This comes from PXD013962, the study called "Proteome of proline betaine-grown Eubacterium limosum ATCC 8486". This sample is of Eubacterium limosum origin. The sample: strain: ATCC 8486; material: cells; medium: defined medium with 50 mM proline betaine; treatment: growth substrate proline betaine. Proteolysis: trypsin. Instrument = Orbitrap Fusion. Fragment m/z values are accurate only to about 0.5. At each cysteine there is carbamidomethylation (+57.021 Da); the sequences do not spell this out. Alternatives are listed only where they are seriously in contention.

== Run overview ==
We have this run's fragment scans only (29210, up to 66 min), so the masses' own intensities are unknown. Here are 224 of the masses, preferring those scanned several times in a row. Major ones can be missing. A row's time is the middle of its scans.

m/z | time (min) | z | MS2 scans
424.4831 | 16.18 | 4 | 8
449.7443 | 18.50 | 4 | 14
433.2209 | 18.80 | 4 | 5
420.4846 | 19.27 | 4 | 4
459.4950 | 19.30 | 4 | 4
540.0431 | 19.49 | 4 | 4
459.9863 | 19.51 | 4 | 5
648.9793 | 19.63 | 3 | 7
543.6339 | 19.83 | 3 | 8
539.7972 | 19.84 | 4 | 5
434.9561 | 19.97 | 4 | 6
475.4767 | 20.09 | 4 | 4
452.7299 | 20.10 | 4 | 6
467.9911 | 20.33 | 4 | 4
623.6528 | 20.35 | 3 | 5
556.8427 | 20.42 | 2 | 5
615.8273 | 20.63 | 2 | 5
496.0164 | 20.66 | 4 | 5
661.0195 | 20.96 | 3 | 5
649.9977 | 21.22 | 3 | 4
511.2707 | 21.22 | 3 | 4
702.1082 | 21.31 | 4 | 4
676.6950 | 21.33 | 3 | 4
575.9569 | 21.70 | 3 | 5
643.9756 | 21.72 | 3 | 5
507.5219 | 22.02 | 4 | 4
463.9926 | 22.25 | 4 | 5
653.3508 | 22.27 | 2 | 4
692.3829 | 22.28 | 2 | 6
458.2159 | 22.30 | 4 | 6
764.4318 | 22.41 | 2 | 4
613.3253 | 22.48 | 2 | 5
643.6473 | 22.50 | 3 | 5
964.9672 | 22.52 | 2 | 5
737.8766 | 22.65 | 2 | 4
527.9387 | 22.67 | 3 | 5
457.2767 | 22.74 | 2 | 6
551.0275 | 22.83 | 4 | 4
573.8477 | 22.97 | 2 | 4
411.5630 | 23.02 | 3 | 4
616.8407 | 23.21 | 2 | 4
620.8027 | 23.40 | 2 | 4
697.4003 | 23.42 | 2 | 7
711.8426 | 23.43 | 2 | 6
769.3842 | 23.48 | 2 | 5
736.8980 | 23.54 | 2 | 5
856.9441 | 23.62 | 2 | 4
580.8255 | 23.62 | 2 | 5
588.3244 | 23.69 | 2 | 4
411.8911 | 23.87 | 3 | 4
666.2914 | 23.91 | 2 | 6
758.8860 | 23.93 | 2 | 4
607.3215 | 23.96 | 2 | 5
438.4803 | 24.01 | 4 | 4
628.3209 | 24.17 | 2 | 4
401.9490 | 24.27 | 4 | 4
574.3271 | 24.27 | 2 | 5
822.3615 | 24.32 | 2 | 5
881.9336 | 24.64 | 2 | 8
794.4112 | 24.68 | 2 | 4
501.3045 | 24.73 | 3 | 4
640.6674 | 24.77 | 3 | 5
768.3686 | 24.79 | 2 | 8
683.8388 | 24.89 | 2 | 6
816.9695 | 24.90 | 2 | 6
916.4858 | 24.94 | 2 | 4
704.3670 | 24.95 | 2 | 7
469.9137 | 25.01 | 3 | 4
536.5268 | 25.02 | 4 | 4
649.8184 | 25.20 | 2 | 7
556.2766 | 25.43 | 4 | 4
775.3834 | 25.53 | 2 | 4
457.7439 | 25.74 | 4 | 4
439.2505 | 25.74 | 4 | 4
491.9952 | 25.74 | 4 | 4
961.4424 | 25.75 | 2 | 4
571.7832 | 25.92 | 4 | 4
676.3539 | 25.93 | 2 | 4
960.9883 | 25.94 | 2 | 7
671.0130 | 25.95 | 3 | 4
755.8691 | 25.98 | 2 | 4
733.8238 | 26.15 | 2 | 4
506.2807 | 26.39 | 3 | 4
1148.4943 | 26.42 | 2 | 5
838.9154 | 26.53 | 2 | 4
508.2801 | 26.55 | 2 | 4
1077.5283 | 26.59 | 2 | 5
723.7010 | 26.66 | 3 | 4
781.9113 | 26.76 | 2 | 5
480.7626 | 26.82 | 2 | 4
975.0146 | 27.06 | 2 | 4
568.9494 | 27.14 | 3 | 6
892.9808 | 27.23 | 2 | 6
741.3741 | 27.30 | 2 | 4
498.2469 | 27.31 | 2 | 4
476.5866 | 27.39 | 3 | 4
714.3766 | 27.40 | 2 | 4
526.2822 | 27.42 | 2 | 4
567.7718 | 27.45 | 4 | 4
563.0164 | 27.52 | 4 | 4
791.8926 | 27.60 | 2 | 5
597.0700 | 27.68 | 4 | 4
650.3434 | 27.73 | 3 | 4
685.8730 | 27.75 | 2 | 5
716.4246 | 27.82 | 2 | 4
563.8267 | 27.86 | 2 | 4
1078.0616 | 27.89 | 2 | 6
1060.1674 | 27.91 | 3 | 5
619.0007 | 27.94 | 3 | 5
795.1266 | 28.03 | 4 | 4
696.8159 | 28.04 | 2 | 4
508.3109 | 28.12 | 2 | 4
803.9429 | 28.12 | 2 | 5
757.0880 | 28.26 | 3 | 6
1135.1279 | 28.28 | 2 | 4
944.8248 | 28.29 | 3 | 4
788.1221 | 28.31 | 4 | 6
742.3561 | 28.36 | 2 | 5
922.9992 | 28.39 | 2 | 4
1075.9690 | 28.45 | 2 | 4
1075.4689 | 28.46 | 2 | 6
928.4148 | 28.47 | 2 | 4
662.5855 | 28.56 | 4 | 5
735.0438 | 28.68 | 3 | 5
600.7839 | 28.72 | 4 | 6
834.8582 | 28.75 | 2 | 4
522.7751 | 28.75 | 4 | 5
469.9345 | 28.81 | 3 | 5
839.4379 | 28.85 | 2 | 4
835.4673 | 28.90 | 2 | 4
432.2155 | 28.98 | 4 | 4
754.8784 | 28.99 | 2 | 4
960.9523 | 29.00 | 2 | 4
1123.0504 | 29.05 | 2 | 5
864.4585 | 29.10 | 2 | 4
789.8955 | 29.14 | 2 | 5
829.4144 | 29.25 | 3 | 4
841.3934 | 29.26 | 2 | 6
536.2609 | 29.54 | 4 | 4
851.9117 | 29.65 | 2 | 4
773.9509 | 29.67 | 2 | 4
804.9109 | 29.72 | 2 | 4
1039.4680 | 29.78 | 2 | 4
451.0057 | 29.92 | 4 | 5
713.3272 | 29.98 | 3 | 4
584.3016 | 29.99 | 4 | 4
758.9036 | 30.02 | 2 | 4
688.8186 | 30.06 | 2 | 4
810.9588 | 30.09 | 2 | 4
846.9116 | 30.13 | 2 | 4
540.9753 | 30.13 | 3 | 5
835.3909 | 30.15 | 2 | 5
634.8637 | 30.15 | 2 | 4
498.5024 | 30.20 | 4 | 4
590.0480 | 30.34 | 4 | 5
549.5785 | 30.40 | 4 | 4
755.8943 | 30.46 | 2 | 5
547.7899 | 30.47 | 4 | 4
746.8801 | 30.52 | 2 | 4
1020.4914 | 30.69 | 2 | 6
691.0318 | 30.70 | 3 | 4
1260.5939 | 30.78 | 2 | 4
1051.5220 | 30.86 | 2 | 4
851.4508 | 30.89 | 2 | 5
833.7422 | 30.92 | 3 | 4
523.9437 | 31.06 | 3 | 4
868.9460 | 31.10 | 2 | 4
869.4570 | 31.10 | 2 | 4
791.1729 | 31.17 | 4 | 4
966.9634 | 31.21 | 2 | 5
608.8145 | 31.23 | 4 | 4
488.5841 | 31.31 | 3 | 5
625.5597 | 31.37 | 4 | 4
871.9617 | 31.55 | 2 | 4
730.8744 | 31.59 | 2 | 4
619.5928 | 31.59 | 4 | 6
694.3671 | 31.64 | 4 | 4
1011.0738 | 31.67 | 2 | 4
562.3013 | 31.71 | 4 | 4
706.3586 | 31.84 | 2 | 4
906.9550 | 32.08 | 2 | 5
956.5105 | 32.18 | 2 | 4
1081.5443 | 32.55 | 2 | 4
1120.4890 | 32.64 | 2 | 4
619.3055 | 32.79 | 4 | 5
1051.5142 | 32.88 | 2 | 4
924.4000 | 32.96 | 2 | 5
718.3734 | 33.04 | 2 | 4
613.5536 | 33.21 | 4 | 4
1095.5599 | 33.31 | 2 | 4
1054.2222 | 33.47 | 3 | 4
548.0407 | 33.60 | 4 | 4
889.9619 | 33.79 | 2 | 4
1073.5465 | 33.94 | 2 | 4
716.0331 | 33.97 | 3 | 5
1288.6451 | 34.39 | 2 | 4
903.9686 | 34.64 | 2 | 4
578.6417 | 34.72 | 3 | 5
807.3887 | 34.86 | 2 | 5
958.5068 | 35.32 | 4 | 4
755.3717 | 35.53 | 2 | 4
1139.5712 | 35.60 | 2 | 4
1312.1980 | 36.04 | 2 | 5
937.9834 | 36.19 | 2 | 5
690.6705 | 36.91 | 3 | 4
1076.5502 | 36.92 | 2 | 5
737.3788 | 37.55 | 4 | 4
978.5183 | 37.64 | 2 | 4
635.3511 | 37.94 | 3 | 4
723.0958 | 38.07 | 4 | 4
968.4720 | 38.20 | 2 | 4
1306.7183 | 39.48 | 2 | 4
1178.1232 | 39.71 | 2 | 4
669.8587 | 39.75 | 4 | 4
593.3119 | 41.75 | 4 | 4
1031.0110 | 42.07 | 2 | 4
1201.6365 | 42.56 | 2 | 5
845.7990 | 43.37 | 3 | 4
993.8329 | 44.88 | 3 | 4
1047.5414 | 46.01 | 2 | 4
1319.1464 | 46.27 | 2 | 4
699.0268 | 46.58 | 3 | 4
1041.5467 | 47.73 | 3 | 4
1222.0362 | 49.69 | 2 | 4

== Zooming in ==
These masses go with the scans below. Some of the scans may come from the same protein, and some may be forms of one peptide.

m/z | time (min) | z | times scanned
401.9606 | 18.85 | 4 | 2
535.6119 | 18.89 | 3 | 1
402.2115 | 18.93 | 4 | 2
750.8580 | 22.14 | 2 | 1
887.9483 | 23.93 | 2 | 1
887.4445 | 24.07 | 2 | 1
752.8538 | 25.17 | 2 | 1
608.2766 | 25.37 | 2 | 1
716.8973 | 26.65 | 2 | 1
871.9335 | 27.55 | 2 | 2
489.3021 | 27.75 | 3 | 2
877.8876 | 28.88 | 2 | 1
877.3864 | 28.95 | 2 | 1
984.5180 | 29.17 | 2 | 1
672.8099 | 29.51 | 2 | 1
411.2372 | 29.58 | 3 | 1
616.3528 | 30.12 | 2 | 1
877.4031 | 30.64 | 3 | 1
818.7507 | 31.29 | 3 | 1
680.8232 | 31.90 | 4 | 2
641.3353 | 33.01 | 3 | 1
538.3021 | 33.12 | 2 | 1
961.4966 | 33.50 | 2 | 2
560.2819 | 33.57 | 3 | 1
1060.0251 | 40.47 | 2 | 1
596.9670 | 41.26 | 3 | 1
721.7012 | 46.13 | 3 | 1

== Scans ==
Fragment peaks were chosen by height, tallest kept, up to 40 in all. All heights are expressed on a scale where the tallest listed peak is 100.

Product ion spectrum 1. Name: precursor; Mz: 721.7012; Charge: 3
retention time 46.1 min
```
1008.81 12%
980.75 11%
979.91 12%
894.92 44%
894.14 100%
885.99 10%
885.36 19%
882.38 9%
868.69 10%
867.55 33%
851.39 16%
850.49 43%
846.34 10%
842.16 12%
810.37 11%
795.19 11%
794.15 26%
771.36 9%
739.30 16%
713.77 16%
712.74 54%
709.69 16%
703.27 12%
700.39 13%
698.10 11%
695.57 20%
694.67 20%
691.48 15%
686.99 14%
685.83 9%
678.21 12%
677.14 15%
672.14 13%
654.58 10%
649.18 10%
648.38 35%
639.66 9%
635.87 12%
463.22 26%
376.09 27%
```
Possible peptides: unknown

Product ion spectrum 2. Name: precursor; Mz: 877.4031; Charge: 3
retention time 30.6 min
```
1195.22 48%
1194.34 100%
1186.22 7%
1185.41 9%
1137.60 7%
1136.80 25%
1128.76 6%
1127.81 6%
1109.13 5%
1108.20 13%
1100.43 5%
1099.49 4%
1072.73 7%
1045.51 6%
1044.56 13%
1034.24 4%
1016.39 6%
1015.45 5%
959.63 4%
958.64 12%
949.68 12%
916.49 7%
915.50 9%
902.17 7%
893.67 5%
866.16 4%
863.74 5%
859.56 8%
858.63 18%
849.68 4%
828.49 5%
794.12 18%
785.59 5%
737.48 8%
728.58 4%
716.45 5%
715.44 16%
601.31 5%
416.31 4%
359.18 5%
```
Possible peptides:
#1 IHLSDACGSQSMWIESLNNAGDPK | 0.90
From: Uncharacterized protein (B2M23_16945, A0AAC9QX14)
Peak assignments:
359.18  y3
416.31  y4
601.31  y6
715.44  y7
828.49  y8
915.50  y9
1044.56  y10
737.48  b13++
794.12  b14++
858.63  b15++
902.17  b16++
958.64  b17++
1015.45  b18++
1072.73  b19++
1108.20  b20++
1136.80  b21++
1194.34  b22++
949.68  b17-H2O++
716.45  y7 M+1
916.49  y9 M+1
1045.51  y10 M+1

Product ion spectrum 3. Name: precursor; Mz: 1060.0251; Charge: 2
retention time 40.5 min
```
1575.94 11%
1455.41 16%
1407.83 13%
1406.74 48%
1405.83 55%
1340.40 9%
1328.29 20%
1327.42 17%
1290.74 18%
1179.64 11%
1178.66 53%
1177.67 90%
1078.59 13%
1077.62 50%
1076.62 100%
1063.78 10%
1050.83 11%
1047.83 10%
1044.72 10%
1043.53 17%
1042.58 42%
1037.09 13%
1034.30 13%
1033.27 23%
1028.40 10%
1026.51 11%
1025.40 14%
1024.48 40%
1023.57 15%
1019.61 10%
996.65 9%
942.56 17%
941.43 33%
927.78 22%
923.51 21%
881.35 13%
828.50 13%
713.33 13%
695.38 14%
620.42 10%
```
Possible peptides:
#1 TYYDGIDITPEMVINFVK via the M+1 peak | 0.90
From: DegV family protein (PTZ04_10430, A0ABT5UNZ7)
Peak assignments:
620.42  y5
1076.62  y9
1177.67  y10
1290.74  y11
1405.83  y12
1575.94  y14
927.78  y16++
713.33  b6
828.50  b7
941.43  b8
1042.58  b9
695.38  b6-H2O
923.51  b8-H2O
1024.48  b9-H2O
1050.83  precursor-H2O++
942.56  b8 M+1
1025.40  b9-H2O M+1
1043.53  b9 M+1
1077.62  y9 M+1
1178.66  y10 M+1
1406.74  y12 M+1

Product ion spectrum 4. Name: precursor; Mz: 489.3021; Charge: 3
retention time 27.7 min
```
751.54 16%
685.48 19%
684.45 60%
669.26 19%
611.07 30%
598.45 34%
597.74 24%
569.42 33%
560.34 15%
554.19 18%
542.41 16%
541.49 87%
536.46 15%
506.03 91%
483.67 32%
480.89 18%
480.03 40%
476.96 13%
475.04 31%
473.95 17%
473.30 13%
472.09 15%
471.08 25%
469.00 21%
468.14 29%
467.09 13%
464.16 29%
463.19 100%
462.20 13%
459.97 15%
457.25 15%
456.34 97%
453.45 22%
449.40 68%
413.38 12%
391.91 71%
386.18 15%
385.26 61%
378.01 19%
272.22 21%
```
Possible peptides:
#1 KKPLMAIDLALPR | 0.99
From: Glutamyl-tRNA reductase (hemA, A0ABT5UPQ9)
Peak assignments:
272.22  y2
385.26  y3
456.34  y4
569.42  y5
684.45  y6
598.45  b5
391.91  b7++
506.03  b9++
541.49  b10++
449.40  b8++ or b4-H2O
483.67  precursor-H2O+++
386.18  y3 M+1
457.25  y4 M+1
685.48  y6 M+1

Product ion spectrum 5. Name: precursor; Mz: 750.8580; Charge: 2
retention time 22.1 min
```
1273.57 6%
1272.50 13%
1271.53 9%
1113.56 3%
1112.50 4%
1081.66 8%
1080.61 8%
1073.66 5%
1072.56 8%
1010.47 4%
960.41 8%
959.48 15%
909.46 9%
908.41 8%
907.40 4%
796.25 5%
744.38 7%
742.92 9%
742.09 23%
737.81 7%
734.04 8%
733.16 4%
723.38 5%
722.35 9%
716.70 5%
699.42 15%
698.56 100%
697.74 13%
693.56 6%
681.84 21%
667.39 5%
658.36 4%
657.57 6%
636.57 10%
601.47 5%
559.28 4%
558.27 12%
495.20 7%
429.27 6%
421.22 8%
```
Possible peptides:
#1 DALELSQSVHGCGK | 0.99
From: Glutamyl-tRNA reductase (hemA, A0ABT5UPQ9)
Peak assignments:
421.22  y4
558.27  y5
744.38  y7
959.48  y9
1072.56  y10
693.56  y13++
429.27  b4
1080.61  b10
742.09  precursor-H2O++
559.28  y5 M+1
960.41  y9 M+1
1073.66  y10 M+1

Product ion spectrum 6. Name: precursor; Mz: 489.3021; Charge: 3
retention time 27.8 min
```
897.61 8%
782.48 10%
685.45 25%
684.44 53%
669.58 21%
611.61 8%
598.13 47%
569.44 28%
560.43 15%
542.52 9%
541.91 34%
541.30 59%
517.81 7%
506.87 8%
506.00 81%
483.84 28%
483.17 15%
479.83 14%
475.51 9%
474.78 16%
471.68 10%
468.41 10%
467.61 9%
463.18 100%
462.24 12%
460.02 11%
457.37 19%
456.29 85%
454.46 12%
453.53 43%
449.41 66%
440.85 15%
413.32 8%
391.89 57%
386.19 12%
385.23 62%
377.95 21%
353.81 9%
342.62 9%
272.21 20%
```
The same precursor as scan 4 and at about the same time. The peaks in common include that scan's b7++, b9++, b10++, y2, y3, y4, y5 and y6.
Possible peptides:
#1 KKPLMAIDLALPR | 0.99
From: Glutamyl-tRNA reductase (hemA, A0ABT5UPQ9)
Peak assignments:
272.21  y2
385.23  y3
456.29  y4
569.44  y5
684.44  y6
342.62  y6++
782.48  b7
391.89  b7++
897.61  b8
449.41  b8++
506.00  b9++
541.30  b10++
598.13  b11++
669.58  y12++ or b6
386.19  y3 M+1
457.37  y4 M+1
685.45  y6 M+1

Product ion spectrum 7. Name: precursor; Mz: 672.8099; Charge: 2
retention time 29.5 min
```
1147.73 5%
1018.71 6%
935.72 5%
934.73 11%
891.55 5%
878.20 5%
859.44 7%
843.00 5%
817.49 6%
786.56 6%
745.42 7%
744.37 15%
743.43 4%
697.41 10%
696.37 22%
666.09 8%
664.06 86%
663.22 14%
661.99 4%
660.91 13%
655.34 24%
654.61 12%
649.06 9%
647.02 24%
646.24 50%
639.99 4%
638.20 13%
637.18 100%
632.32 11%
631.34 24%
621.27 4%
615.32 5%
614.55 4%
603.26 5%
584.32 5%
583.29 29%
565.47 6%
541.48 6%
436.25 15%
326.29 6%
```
Possible peptides:
#1 ELENYLFCEK | 0.90
From: Glutamyl-tRNA reductase (hemA, A0ABT5UPQ9)
Peak assignments:
436.25  y3
583.29  y4
696.37  y5
859.44  y6
631.34  b5-H2O
744.37  b6-H2O
891.55  b7-H2O
621.27  a5
664.06  precursor-H2O++
584.32  y4 M+1
697.41  y5 M+1

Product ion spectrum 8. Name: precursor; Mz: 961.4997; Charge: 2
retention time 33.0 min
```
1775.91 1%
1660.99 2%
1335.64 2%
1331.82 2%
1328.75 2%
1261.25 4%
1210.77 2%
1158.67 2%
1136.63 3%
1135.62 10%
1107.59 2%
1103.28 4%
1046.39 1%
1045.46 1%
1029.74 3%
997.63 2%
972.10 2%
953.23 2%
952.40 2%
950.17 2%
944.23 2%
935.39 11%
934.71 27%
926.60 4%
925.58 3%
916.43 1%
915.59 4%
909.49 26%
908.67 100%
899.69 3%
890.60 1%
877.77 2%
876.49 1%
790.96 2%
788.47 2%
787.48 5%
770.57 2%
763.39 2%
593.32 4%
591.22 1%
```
Possible peptides:
#1 RYEFESLPIPVTLDDK | 0.90
From: DegV family protein (PTZ04_10430, A0ABT5UNZ7)
Peak assignments:
787.48  y7
997.63  y9
925.58  b7
1135.62  b9
1775.91  b15
770.57  y7-NH3
908.67  b7-NH3
1107.59  a9
788.47  y7 M+1
909.49  b7-NH3 M+1
1136.63  b9 M+1

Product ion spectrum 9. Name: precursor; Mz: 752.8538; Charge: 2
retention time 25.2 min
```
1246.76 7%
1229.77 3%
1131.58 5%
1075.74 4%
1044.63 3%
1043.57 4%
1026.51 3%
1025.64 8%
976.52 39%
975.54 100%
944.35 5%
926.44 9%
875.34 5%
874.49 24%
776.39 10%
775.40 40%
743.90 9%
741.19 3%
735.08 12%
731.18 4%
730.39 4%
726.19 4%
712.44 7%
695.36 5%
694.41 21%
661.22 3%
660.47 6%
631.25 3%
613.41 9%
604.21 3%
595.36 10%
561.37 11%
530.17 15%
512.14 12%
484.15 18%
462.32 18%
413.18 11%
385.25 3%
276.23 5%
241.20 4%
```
Possible peptides:
#1 EEDGVTVDVVGEEK | 0.99
From: Protease (B2M23_05825, A0AAC9QSS5)
Peak assignments:
276.23  y2
462.32  y4
561.37  y5
660.47  y6
775.40  y7
874.49  y8
975.54  y9
1131.58  y11
1246.76  y12
530.17  b5
631.25  b6
730.39  b7
944.35  b9
1043.57  b10
241.20  b2-H2O
413.18  b4-H2O
512.14  b5-H2O
613.41  b6-H2O
712.44  b7-H2O
926.44  b9-H2O
1025.64  b10-H2O
743.90  precursor-H2O++
776.39  y7 M+1
875.34  y8 M+1
976.52  y9 M+1
1026.51  b10-H2O M+1
1044.63  b10 M+1

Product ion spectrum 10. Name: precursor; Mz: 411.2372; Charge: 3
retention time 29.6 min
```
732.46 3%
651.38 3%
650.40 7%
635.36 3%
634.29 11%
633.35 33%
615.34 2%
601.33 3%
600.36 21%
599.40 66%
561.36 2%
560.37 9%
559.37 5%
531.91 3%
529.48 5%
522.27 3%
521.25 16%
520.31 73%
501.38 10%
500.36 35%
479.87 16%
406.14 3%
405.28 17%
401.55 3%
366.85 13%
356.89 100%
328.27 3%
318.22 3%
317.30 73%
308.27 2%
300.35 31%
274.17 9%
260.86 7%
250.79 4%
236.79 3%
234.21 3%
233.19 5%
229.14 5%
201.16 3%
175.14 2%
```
Possible peptides:
#1 RFPVVLDMVR | 0.99
From: Protease (B2M23_05825, A0AAC9QSS5)
Peak assignments:
175.14  y1
274.17  y2
405.28  y3
520.31  y4
633.35  y5
317.30  y5++
732.46  y6
366.85  y6++
201.16  b3++
500.36  b4
250.79  b4++
599.40  b5
300.35  b5++
356.89  b6++
479.87  b8++
615.34  y5-H2O
406.14  y3 M+1
501.38  b4 M+1
521.25  y4 M+1
600.36  b5 M+1
634.29  y5 M+1

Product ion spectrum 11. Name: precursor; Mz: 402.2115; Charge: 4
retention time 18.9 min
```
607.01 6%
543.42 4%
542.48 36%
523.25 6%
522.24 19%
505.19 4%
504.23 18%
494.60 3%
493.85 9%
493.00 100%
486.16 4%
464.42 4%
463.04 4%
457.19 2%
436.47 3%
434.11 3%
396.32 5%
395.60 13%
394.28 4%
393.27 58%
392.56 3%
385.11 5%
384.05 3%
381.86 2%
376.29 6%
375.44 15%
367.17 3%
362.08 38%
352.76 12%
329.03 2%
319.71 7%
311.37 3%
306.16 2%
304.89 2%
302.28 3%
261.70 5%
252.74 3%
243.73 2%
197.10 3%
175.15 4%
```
Possible peptides:
#1 LHKPHEEIVESMR via the M+1 peak | 0.99
From: DegV family protein (PTZ04_10430, A0ABT5UNZ7)
Peak assignments:
175.15  y1
306.16  y2
393.27  y3
522.24  y4
493.00  b8++
542.48  b9++
362.08  b9+++
504.23  y4-H2O
394.28  y3 M+1
523.25  y4 M+1

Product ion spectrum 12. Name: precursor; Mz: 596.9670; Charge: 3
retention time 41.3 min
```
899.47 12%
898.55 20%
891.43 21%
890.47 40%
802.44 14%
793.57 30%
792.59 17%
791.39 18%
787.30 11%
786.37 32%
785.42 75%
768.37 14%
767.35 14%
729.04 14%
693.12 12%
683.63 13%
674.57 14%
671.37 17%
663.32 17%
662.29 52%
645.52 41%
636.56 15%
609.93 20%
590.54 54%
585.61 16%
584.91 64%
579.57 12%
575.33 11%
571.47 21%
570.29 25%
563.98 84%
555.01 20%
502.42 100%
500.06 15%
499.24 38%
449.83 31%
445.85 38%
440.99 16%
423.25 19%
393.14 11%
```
Possible peptides:
#1 ANEALYEVINTFFEK via the M+1 peak | 0.99
From: Uncharacterized protein (B2M23_16945, A0AAC9QX14)
Peak assignments:
423.25  y3
570.29  y4
671.37  y5
785.42  y6
898.55  y7
449.83  y7++
563.98  y9++
645.52  y10++
499.24  b5
662.29  b6
791.39  b7
890.47  b8
445.85  b8++
502.42  b9++
609.93  b11++
683.63  b12++
767.35  y6-H2O
768.37  y6-NH3
674.57  b12-H2O++
500.06  b5 M+1
663.32  b6 M+1
786.37  y6 M+1
891.43  b8 M+1
899.47  y7 M+1

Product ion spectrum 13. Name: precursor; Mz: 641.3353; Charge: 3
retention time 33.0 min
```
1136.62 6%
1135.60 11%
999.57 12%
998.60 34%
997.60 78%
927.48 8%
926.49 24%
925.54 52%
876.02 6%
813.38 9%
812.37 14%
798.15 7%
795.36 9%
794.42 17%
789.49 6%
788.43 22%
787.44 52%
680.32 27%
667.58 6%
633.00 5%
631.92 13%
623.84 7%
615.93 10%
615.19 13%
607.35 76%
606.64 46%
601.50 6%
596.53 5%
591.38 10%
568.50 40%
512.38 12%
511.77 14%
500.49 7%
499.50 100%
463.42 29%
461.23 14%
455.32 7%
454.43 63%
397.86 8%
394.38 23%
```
Same neutral mass as scan 8, at another charge and at about the same time. Recurring here: scan 8's b7, b9, y7 and y9.
Possible peptides:
#1 RYEFESLPIPVTLDDK | 0.90
From: DegV family protein (PTZ04_10430, A0ABT5UNZ7)
Peak assignments:
591.38  y5
787.44  y7
394.38  y7++
997.60  y9
499.50  y9++
812.37  b6
925.54  b7
463.42  b7++
511.77  b8++
1135.60  b9
568.50  b9++
794.42  b6-H2O
788.43  y7 M+1
813.38  b6 M+1
926.49  b7 M+1
998.60  y9 M+1
1136.62  b9 M+1

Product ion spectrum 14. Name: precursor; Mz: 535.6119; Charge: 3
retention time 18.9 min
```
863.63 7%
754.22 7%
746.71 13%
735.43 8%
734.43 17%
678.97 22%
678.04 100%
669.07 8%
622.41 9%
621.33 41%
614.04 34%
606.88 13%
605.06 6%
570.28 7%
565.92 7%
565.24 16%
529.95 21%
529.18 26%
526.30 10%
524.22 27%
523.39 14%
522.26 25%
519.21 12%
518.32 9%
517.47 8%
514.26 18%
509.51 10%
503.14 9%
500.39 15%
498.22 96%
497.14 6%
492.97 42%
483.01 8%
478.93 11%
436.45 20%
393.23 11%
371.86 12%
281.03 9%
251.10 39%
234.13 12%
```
Possible peptides:
#1 LHKPHEEIVESMR | 0.99
From: DegV family protein (PTZ04_10430, A0ABT5UNZ7)
Peak assignments:
393.23  y3
522.26  y4
621.33  y5
734.43  y6
863.63  y7
565.24  y9++
614.04  y10++
678.04  y11++
746.71  y12++
498.22  y12+++
251.10  b2
371.86  b6++
436.45  b7++
492.97  b8++
606.88  b10++
605.06  y10-H2O++
669.07  y11-H2O++
622.41  y5 M+1
735.43  y6 M+1

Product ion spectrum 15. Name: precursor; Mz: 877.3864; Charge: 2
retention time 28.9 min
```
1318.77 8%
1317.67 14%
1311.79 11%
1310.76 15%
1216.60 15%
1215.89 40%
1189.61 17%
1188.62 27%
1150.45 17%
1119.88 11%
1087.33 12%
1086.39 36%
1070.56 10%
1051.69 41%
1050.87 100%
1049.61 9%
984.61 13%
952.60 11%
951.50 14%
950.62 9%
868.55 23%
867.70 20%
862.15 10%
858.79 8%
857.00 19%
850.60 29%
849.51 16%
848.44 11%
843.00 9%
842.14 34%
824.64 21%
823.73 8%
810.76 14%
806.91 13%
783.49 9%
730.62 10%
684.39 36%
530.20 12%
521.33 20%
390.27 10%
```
Possible peptides:
#1 YMAAEGFNSVYMTNR | 0.99
From: Glutamyl-tRNA reductase (hemA, A0ABT5UPQ9)
Peak assignments:
390.27  y3
521.33  y4
684.39  y5
783.49  y6
984.61  y8
1188.62  y10
1317.67  y11
730.62  y13++
1070.56  b10
1216.60  b11-NH3
868.55  precursor-H2O++
1189.61  y10 M+1
1318.77  y11 M+1

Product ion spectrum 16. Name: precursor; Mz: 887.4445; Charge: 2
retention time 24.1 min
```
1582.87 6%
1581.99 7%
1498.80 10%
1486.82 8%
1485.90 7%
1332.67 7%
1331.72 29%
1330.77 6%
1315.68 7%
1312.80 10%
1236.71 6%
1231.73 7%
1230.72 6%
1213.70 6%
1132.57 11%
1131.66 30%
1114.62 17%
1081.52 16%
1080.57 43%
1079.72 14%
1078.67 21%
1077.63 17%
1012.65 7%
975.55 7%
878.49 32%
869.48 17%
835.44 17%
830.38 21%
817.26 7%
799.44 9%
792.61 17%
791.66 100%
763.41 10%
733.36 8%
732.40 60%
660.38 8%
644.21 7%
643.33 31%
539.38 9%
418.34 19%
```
Compared with scan 9, this peptide measures about 269.18 Da heavier. Recurring here: that scan's y6, y9 and y11. Moved by the same mass: scan 9's b5 to 799.44 (b7 here), b9 to 1213.70 (b11 here), b10 to 1312.80 (b12 here).
Possible peptides:
#1 LREEDGVTVDVVGEEK | 0.90
From: Protease (B2M23_05825, A0AAC9QSS5)
Peak assignments:
660.38  y6
975.55  y9
1131.66  y11
643.33  b5
799.44  b7
1114.62  b10
1213.70  b11
1312.80  b12
1498.80  b14
1486.82  y14-H2O
878.49  precursor-H2O++
644.21  b5 M+1
1132.57  y11 M+1

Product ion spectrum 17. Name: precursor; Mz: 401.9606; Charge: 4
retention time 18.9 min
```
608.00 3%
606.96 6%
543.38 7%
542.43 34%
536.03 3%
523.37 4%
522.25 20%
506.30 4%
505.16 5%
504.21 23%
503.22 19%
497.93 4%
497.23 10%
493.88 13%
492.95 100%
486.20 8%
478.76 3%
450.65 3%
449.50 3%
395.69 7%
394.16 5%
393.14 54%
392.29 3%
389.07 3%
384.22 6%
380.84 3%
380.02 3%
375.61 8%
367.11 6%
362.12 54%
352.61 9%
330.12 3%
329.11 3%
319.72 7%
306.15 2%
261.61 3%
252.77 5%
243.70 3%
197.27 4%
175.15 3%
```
The same neutral mass as scan 14, at another charge and at about the same time. The peaks in common include that scan's b8++, y3 and y4.
Possible peptides:
#1 LHKPHEEIVESMR | 0.99
From: DegV family protein (PTZ04_10430, A0ABT5UNZ7)
Peak assignments:
175.15  y1
306.15  y2
393.14  y3
522.25  y4
497.23  y8++
492.95  b8++
542.43  b9++
504.21  y4-H2O
362.12  b9+++ or b3-NH3
394.16  y3 M+1
523.37  y4 M+1

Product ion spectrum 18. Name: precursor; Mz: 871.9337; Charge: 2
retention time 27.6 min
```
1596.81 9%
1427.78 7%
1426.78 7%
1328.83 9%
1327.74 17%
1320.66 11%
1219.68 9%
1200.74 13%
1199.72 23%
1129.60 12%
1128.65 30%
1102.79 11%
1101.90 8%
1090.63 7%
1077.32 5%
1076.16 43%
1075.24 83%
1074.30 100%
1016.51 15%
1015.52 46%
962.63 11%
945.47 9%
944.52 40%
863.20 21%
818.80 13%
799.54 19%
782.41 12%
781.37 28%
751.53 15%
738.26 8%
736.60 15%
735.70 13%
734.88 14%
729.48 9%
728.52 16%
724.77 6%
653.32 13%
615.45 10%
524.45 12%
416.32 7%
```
Possible peptides:
#1 TSQVQALAYQETFEK | 0.99
From: DegV family protein (PTZ04_10430, A0ABT5UNZ7)
Peak assignments:
524.45  y4
653.32  y5
781.37  y6
944.52  y7
1015.52  y8
1128.65  y9
1199.72  y10
1327.74  y11
1426.78  y12
416.32  b4
615.45  b6
728.52  b7
799.54  b8
962.63  b9
1090.63  b10
1219.68  b11
1320.66  b12
1596.81  b14
863.20  precursor-H2O++
729.48  b7 M+1
782.41  y6 M+1
945.47  y7 M+1
1016.51  y8 M+1
1129.60  y9 M+1
1200.74  y10 M+1
1328.83  y11 M+1
1427.78  y12 M+1

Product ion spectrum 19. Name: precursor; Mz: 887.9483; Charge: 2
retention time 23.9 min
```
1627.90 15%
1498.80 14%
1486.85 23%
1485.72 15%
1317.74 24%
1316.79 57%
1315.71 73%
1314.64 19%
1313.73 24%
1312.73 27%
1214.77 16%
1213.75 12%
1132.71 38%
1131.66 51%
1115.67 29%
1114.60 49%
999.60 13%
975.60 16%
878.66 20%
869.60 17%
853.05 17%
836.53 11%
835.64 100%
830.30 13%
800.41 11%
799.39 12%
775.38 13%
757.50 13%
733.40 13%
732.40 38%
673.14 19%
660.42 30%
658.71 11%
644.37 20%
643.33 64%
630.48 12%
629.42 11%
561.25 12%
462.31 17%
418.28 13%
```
Possible peptides:
#1 LREEDGVTVDVVGEEK via the M+1 peak | 0.99
From: Protease (B2M23_05825, A0AAC9QSS5)
Peak assignments:
462.31  y4
561.25  y5
660.42  y6
775.38  y7
975.60  y9
1131.66  y11
643.33  b5
799.39  b7
999.60  b9
1114.60  b10
1213.75  b11
1312.73  b12
1498.80  b14
1627.90  b15
757.50  y7-H2O
1486.85  y14-H2O
878.66  precursor-H2O++
644.37  b5 M+1
1115.67  b10 M+1
1132.71  y11 M+1
1313.73  b12 M+1

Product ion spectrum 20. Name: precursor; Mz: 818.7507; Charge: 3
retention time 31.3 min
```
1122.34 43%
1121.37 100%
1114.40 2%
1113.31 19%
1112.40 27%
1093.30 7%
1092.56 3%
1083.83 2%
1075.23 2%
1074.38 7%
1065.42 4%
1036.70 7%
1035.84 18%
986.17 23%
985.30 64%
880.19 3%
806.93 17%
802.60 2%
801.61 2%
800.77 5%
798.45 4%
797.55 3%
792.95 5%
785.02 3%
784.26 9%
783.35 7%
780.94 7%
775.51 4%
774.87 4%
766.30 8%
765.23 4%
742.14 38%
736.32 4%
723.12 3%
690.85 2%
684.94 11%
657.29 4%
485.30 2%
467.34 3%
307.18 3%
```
Possible peptides: no peptide assigned

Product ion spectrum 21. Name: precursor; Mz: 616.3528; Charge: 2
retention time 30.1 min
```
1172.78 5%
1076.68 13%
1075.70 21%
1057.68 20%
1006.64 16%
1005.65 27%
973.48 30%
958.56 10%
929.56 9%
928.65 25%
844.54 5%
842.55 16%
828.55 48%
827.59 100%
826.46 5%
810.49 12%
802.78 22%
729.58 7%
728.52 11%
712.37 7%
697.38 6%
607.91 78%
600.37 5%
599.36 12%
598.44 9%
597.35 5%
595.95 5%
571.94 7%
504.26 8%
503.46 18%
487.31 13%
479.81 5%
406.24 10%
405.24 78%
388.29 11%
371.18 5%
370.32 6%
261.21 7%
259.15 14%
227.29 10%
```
Same neutral mass as scan 10, at another charge. Shared peaks include that scan's b5, b8++ and y3.
Possible peptides:
#1 RFPVVLDMVR | 0.99
From: Protease (B2M23_05825, A0AAC9QSS5)
Peak assignments:
405.24  y3
928.65  y8
1075.70  y9
599.36  b5
827.59  b7
958.56  b8
479.81  b8++
1057.68  b9
388.29  y3-NH3
810.49  b7-NH3
406.24  y3 M+1
600.37  b5 M+1
828.55  b7 M+1
929.56  y8 M+1
1076.68  y9 M+1

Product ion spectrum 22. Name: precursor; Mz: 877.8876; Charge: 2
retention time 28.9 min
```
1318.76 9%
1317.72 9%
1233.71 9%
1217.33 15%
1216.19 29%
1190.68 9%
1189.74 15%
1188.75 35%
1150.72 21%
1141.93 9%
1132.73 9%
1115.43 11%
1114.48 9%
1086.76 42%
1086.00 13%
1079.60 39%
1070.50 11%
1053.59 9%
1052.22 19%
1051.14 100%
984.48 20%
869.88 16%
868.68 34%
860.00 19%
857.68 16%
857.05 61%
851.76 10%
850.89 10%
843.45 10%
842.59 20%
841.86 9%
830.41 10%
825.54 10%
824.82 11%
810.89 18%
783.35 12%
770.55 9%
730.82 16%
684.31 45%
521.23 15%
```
Possible peptides:
#1 YMAAEGFNSVYMTNR via the M+1 peak | 0.99
From: Glutamyl-tRNA reductase (hemA, A0ABT5UPQ9)
Peak assignments:
521.23  y4
684.31  y5
783.35  y6
984.48  y8
1188.75  y10
1317.72  y11
1070.50  b10
1114.48  y9-NH3
868.68  precursor-H2O++
1189.74  y10 M+1
1318.76  y11 M+1

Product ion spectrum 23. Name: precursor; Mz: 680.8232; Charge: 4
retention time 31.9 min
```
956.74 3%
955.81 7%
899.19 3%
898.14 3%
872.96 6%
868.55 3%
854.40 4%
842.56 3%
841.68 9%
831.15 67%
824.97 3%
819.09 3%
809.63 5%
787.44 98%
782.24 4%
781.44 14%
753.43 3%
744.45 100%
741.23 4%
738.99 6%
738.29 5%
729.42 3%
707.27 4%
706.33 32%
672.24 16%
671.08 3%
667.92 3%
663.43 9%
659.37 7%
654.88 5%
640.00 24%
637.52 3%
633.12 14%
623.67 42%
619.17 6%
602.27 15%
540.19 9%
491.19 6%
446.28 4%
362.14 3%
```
Possible peptides:
#1 DDMENAGAIWHDTPSIVDGHIISAR | 0.99
From: Protease (B2M23_05825, A0AAC9QSS5)
Peak assignments:
446.28  y4
753.43  y7
633.12  y12++
809.63  y15++
540.19  y15+++
602.27  y16+++
640.00  y17+++
663.43  y18+++
706.33  y20+++
744.45  y21+++
787.44  y22+++
831.15  y23+++
362.14  b3
491.19  b4
781.44  y22-H2O+++ or y22-NH3+++

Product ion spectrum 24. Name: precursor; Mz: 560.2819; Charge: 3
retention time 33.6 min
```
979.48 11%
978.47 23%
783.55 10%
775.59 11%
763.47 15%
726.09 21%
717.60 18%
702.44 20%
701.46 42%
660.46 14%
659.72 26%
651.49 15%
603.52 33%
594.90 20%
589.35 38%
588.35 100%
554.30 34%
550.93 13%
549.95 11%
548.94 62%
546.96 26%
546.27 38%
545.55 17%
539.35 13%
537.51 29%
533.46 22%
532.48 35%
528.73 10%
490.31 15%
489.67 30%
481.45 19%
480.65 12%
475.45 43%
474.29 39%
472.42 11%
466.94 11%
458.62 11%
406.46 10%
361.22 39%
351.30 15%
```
Possible peptides:
#1 QVPSCEFFPIEAVR | 0.45
From: UDP-glucose 4-epimerase (B2M23_15710, A0AAC9W488), if the peptide is right
Peak assignments:
474.29  y4
978.47  y8
489.67  y8++
701.46  b6
546.96  b9++
603.52  b10++
702.44  b6 M+1
979.48  y8 M+1

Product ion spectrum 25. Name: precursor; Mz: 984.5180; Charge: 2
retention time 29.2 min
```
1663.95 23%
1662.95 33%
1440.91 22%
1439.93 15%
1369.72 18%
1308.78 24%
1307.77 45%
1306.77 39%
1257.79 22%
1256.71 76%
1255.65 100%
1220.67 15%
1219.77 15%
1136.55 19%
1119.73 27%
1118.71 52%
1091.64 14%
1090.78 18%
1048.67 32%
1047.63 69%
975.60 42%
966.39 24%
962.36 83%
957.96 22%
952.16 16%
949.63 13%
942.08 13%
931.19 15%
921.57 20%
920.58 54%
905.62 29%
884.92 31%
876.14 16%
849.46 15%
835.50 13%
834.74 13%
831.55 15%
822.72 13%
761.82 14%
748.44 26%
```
Possible peptides: not identified

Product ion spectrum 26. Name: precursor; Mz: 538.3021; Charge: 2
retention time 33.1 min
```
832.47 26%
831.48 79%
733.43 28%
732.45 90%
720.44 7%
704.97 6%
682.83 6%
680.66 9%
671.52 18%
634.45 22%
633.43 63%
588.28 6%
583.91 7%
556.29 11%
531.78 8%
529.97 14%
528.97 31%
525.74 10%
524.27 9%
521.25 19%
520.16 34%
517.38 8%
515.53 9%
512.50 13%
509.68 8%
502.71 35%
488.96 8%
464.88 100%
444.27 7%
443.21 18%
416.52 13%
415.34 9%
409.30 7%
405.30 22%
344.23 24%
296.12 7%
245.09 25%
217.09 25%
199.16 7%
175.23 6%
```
Compared with scan 10, this peptide measures about 156.10 Da lighter. The peaks in common include that scan's y1, y3, y4, y5 and y6. Shifted by that mass: that scan's b4 to 344.23 (b3 here), b5 to 443.21 (b4 here).
Possible peptides:
#1 FPVVLDMVR | 0.99
From: Protease (B2M23_05825, A0AAC9QSS5)
Peak assignments:
175.23  y1
405.30  y3
520.16  y4
633.43  y5
732.45  y6
831.48  y7
416.52  y7++
464.88  y8++
245.09  b2
344.23  b3
443.21  b4
556.29  b5
671.52  b6
217.09  a2
528.97  precursor-H2O++
444.27  b4 M+1
634.45  y5 M+1
733.43  y6 M+1
832.47  y7 M+1

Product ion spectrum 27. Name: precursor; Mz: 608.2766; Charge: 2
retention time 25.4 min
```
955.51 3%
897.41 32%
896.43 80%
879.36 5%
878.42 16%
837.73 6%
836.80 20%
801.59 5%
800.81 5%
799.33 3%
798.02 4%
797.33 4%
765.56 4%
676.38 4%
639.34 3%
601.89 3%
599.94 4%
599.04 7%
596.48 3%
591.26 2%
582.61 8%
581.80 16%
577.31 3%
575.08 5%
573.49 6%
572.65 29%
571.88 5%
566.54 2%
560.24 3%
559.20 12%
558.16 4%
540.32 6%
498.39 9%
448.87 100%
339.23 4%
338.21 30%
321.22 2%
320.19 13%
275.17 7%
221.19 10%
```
Possible peptides:
#1 YGVPCVSDYR | 0.99
From: Protease (B2M23_05825, A0AAC9QSS5)
Peak assignments:
338.21  y2
540.32  y4
639.34  y5
799.33  y6
896.43  y7
448.87  y7++
498.39  y8++
221.19  b2
320.19  b3
577.31  b5
676.38  b6
878.42  b8
559.20  b5-H2O
560.24  b5-H2O M+1
897.41  y7 M+1

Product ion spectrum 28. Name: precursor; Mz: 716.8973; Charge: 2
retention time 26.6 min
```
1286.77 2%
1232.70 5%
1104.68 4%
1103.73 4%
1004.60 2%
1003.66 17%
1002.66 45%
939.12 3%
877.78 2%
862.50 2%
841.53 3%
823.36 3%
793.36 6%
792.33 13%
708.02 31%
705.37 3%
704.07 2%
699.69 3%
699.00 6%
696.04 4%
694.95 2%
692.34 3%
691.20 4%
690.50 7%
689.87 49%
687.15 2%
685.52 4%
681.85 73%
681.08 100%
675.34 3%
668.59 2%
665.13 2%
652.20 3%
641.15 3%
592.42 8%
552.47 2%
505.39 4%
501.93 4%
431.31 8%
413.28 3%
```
Possible peptides:
#1 ISETPLSLSSTAVK | 0.99
From: Glutamyl-tRNA reductase (hemA, A0ABT5UPQ9)
Peak assignments:
505.39  y5
592.42  y6
792.33  y8
1002.66  y10
501.93  y10++
1103.73  y11
552.47  y11++
1232.70  y12
431.31  b4
841.53  b8
1286.77  b13
413.28  b4-H2O
708.02  precursor-H2O++
793.36  y8 M+1
1003.66  y10 M+1

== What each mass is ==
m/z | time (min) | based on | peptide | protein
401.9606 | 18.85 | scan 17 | LHKPHEEIVESMR | DegV family protein (A0ABT5UNZ7)
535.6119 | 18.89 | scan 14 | LHKPHEEIVESMR | DegV family protein (A0ABT5UNZ7)
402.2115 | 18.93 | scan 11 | LHKPHEEIVESMR via the M+1 peak | DegV family protein (A0ABT5UNZ7)
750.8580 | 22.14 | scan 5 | DALELSQSVHGCGK | hemA
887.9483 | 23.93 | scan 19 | LREEDGVTVDVVGEEK via the M+1 peak | Protease (A0AAC9QSS5)
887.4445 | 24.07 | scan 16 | LREEDGVTVDVVGEEK | Protease (A0AAC9QSS5)
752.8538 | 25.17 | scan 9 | EEDGVTVDVVGEEK | Protease (A0AAC9QSS5)
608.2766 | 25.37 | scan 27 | YGVPCVSDYR | Protease (A0AAC9QSS5)
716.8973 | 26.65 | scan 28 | ISETPLSLSSTAVK | hemA
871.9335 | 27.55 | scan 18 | TSQVQALAYQETFEK | DegV family protein (A0ABT5UNZ7)
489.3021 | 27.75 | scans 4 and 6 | KKPLMAIDLALPR | hemA
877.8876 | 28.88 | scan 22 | YMAAEGFNSVYMTNR via the M+1 peak | hemA
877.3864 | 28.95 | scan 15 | YMAAEGFNSVYMTNR | hemA
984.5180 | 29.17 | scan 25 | no label | -
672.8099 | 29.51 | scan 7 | ELENYLFCEK | hemA
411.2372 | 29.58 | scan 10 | RFPVVLDMVR | Protease (A0AAC9QSS5)
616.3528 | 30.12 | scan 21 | RFPVVLDMVR | Protease (A0AAC9QSS5)
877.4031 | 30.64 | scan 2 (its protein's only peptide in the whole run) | IHLSDACGSQSMWIESLNNAGDPK | Uncharacterized protein (A0AAC9QX14) (rests on one peptide)
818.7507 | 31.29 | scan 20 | no label | -
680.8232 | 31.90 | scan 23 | DDMENAGAIWHDTPSIVDGHIISAR | Protease (A0AAC9QSS5)
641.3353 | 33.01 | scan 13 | RYEFESLPIPVTLDDK | DegV family protein (A0ABT5UNZ7)
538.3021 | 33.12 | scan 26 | FPVVLDMVR | Protease (A0AAC9QSS5)
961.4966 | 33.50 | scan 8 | RYEFESLPIPVTLDDK | DegV family protein (A0ABT5UNZ7)
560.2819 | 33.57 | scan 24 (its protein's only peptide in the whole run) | QVPSCEFFPIEAVR (only a guess) | UDP-glucose 4-epimerase (A0AAC9W488), if the peptide is right (rests on one peptide)
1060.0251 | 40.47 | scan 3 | TYYDGIDITPEMVINFVK via the M+1 peak | DegV family protein (A0ABT5UNZ7)
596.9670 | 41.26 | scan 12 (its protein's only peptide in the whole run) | ANEALYEVINTFFEK via the M+1 peak | Uncharacterized protein (A0AAC9QX14) (rests on one peptide)
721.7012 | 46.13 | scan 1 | no label | -

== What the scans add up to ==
- Scans 2 and 12: 2 peptides of Uncharacterized protein (B2M23_16945, A0AAC9QX14). These scans cover residues 24-62 of its 85 residues.
- Scans 3, 8, 11, 13, 14, 17 and 18: 4 peptides of DegV family protein (PTZ04_10430, A0ABT5UNZ7). These scans cover residues 20-53, 62-76 and 141-153 of its 296 residues.
- Scans 4, 5, 6, 7, 15, 22 and 28: 5 peptides of Glutamyl-tRNA reductase (hemA, A0ABT5UPQ9). These scans cover residues 80-89, 120-133, 155-168, 197-211 and 264-276 of its 418 residues.
- Scans 9, 10, 16, 19, 21, 23, 26 and 27: 6 peptides of Protease (B2M23_05825, A0AAC9QSS5). These scans cover residues 25-40, 48-57, 82-91 and 129-153 of its 171 residues.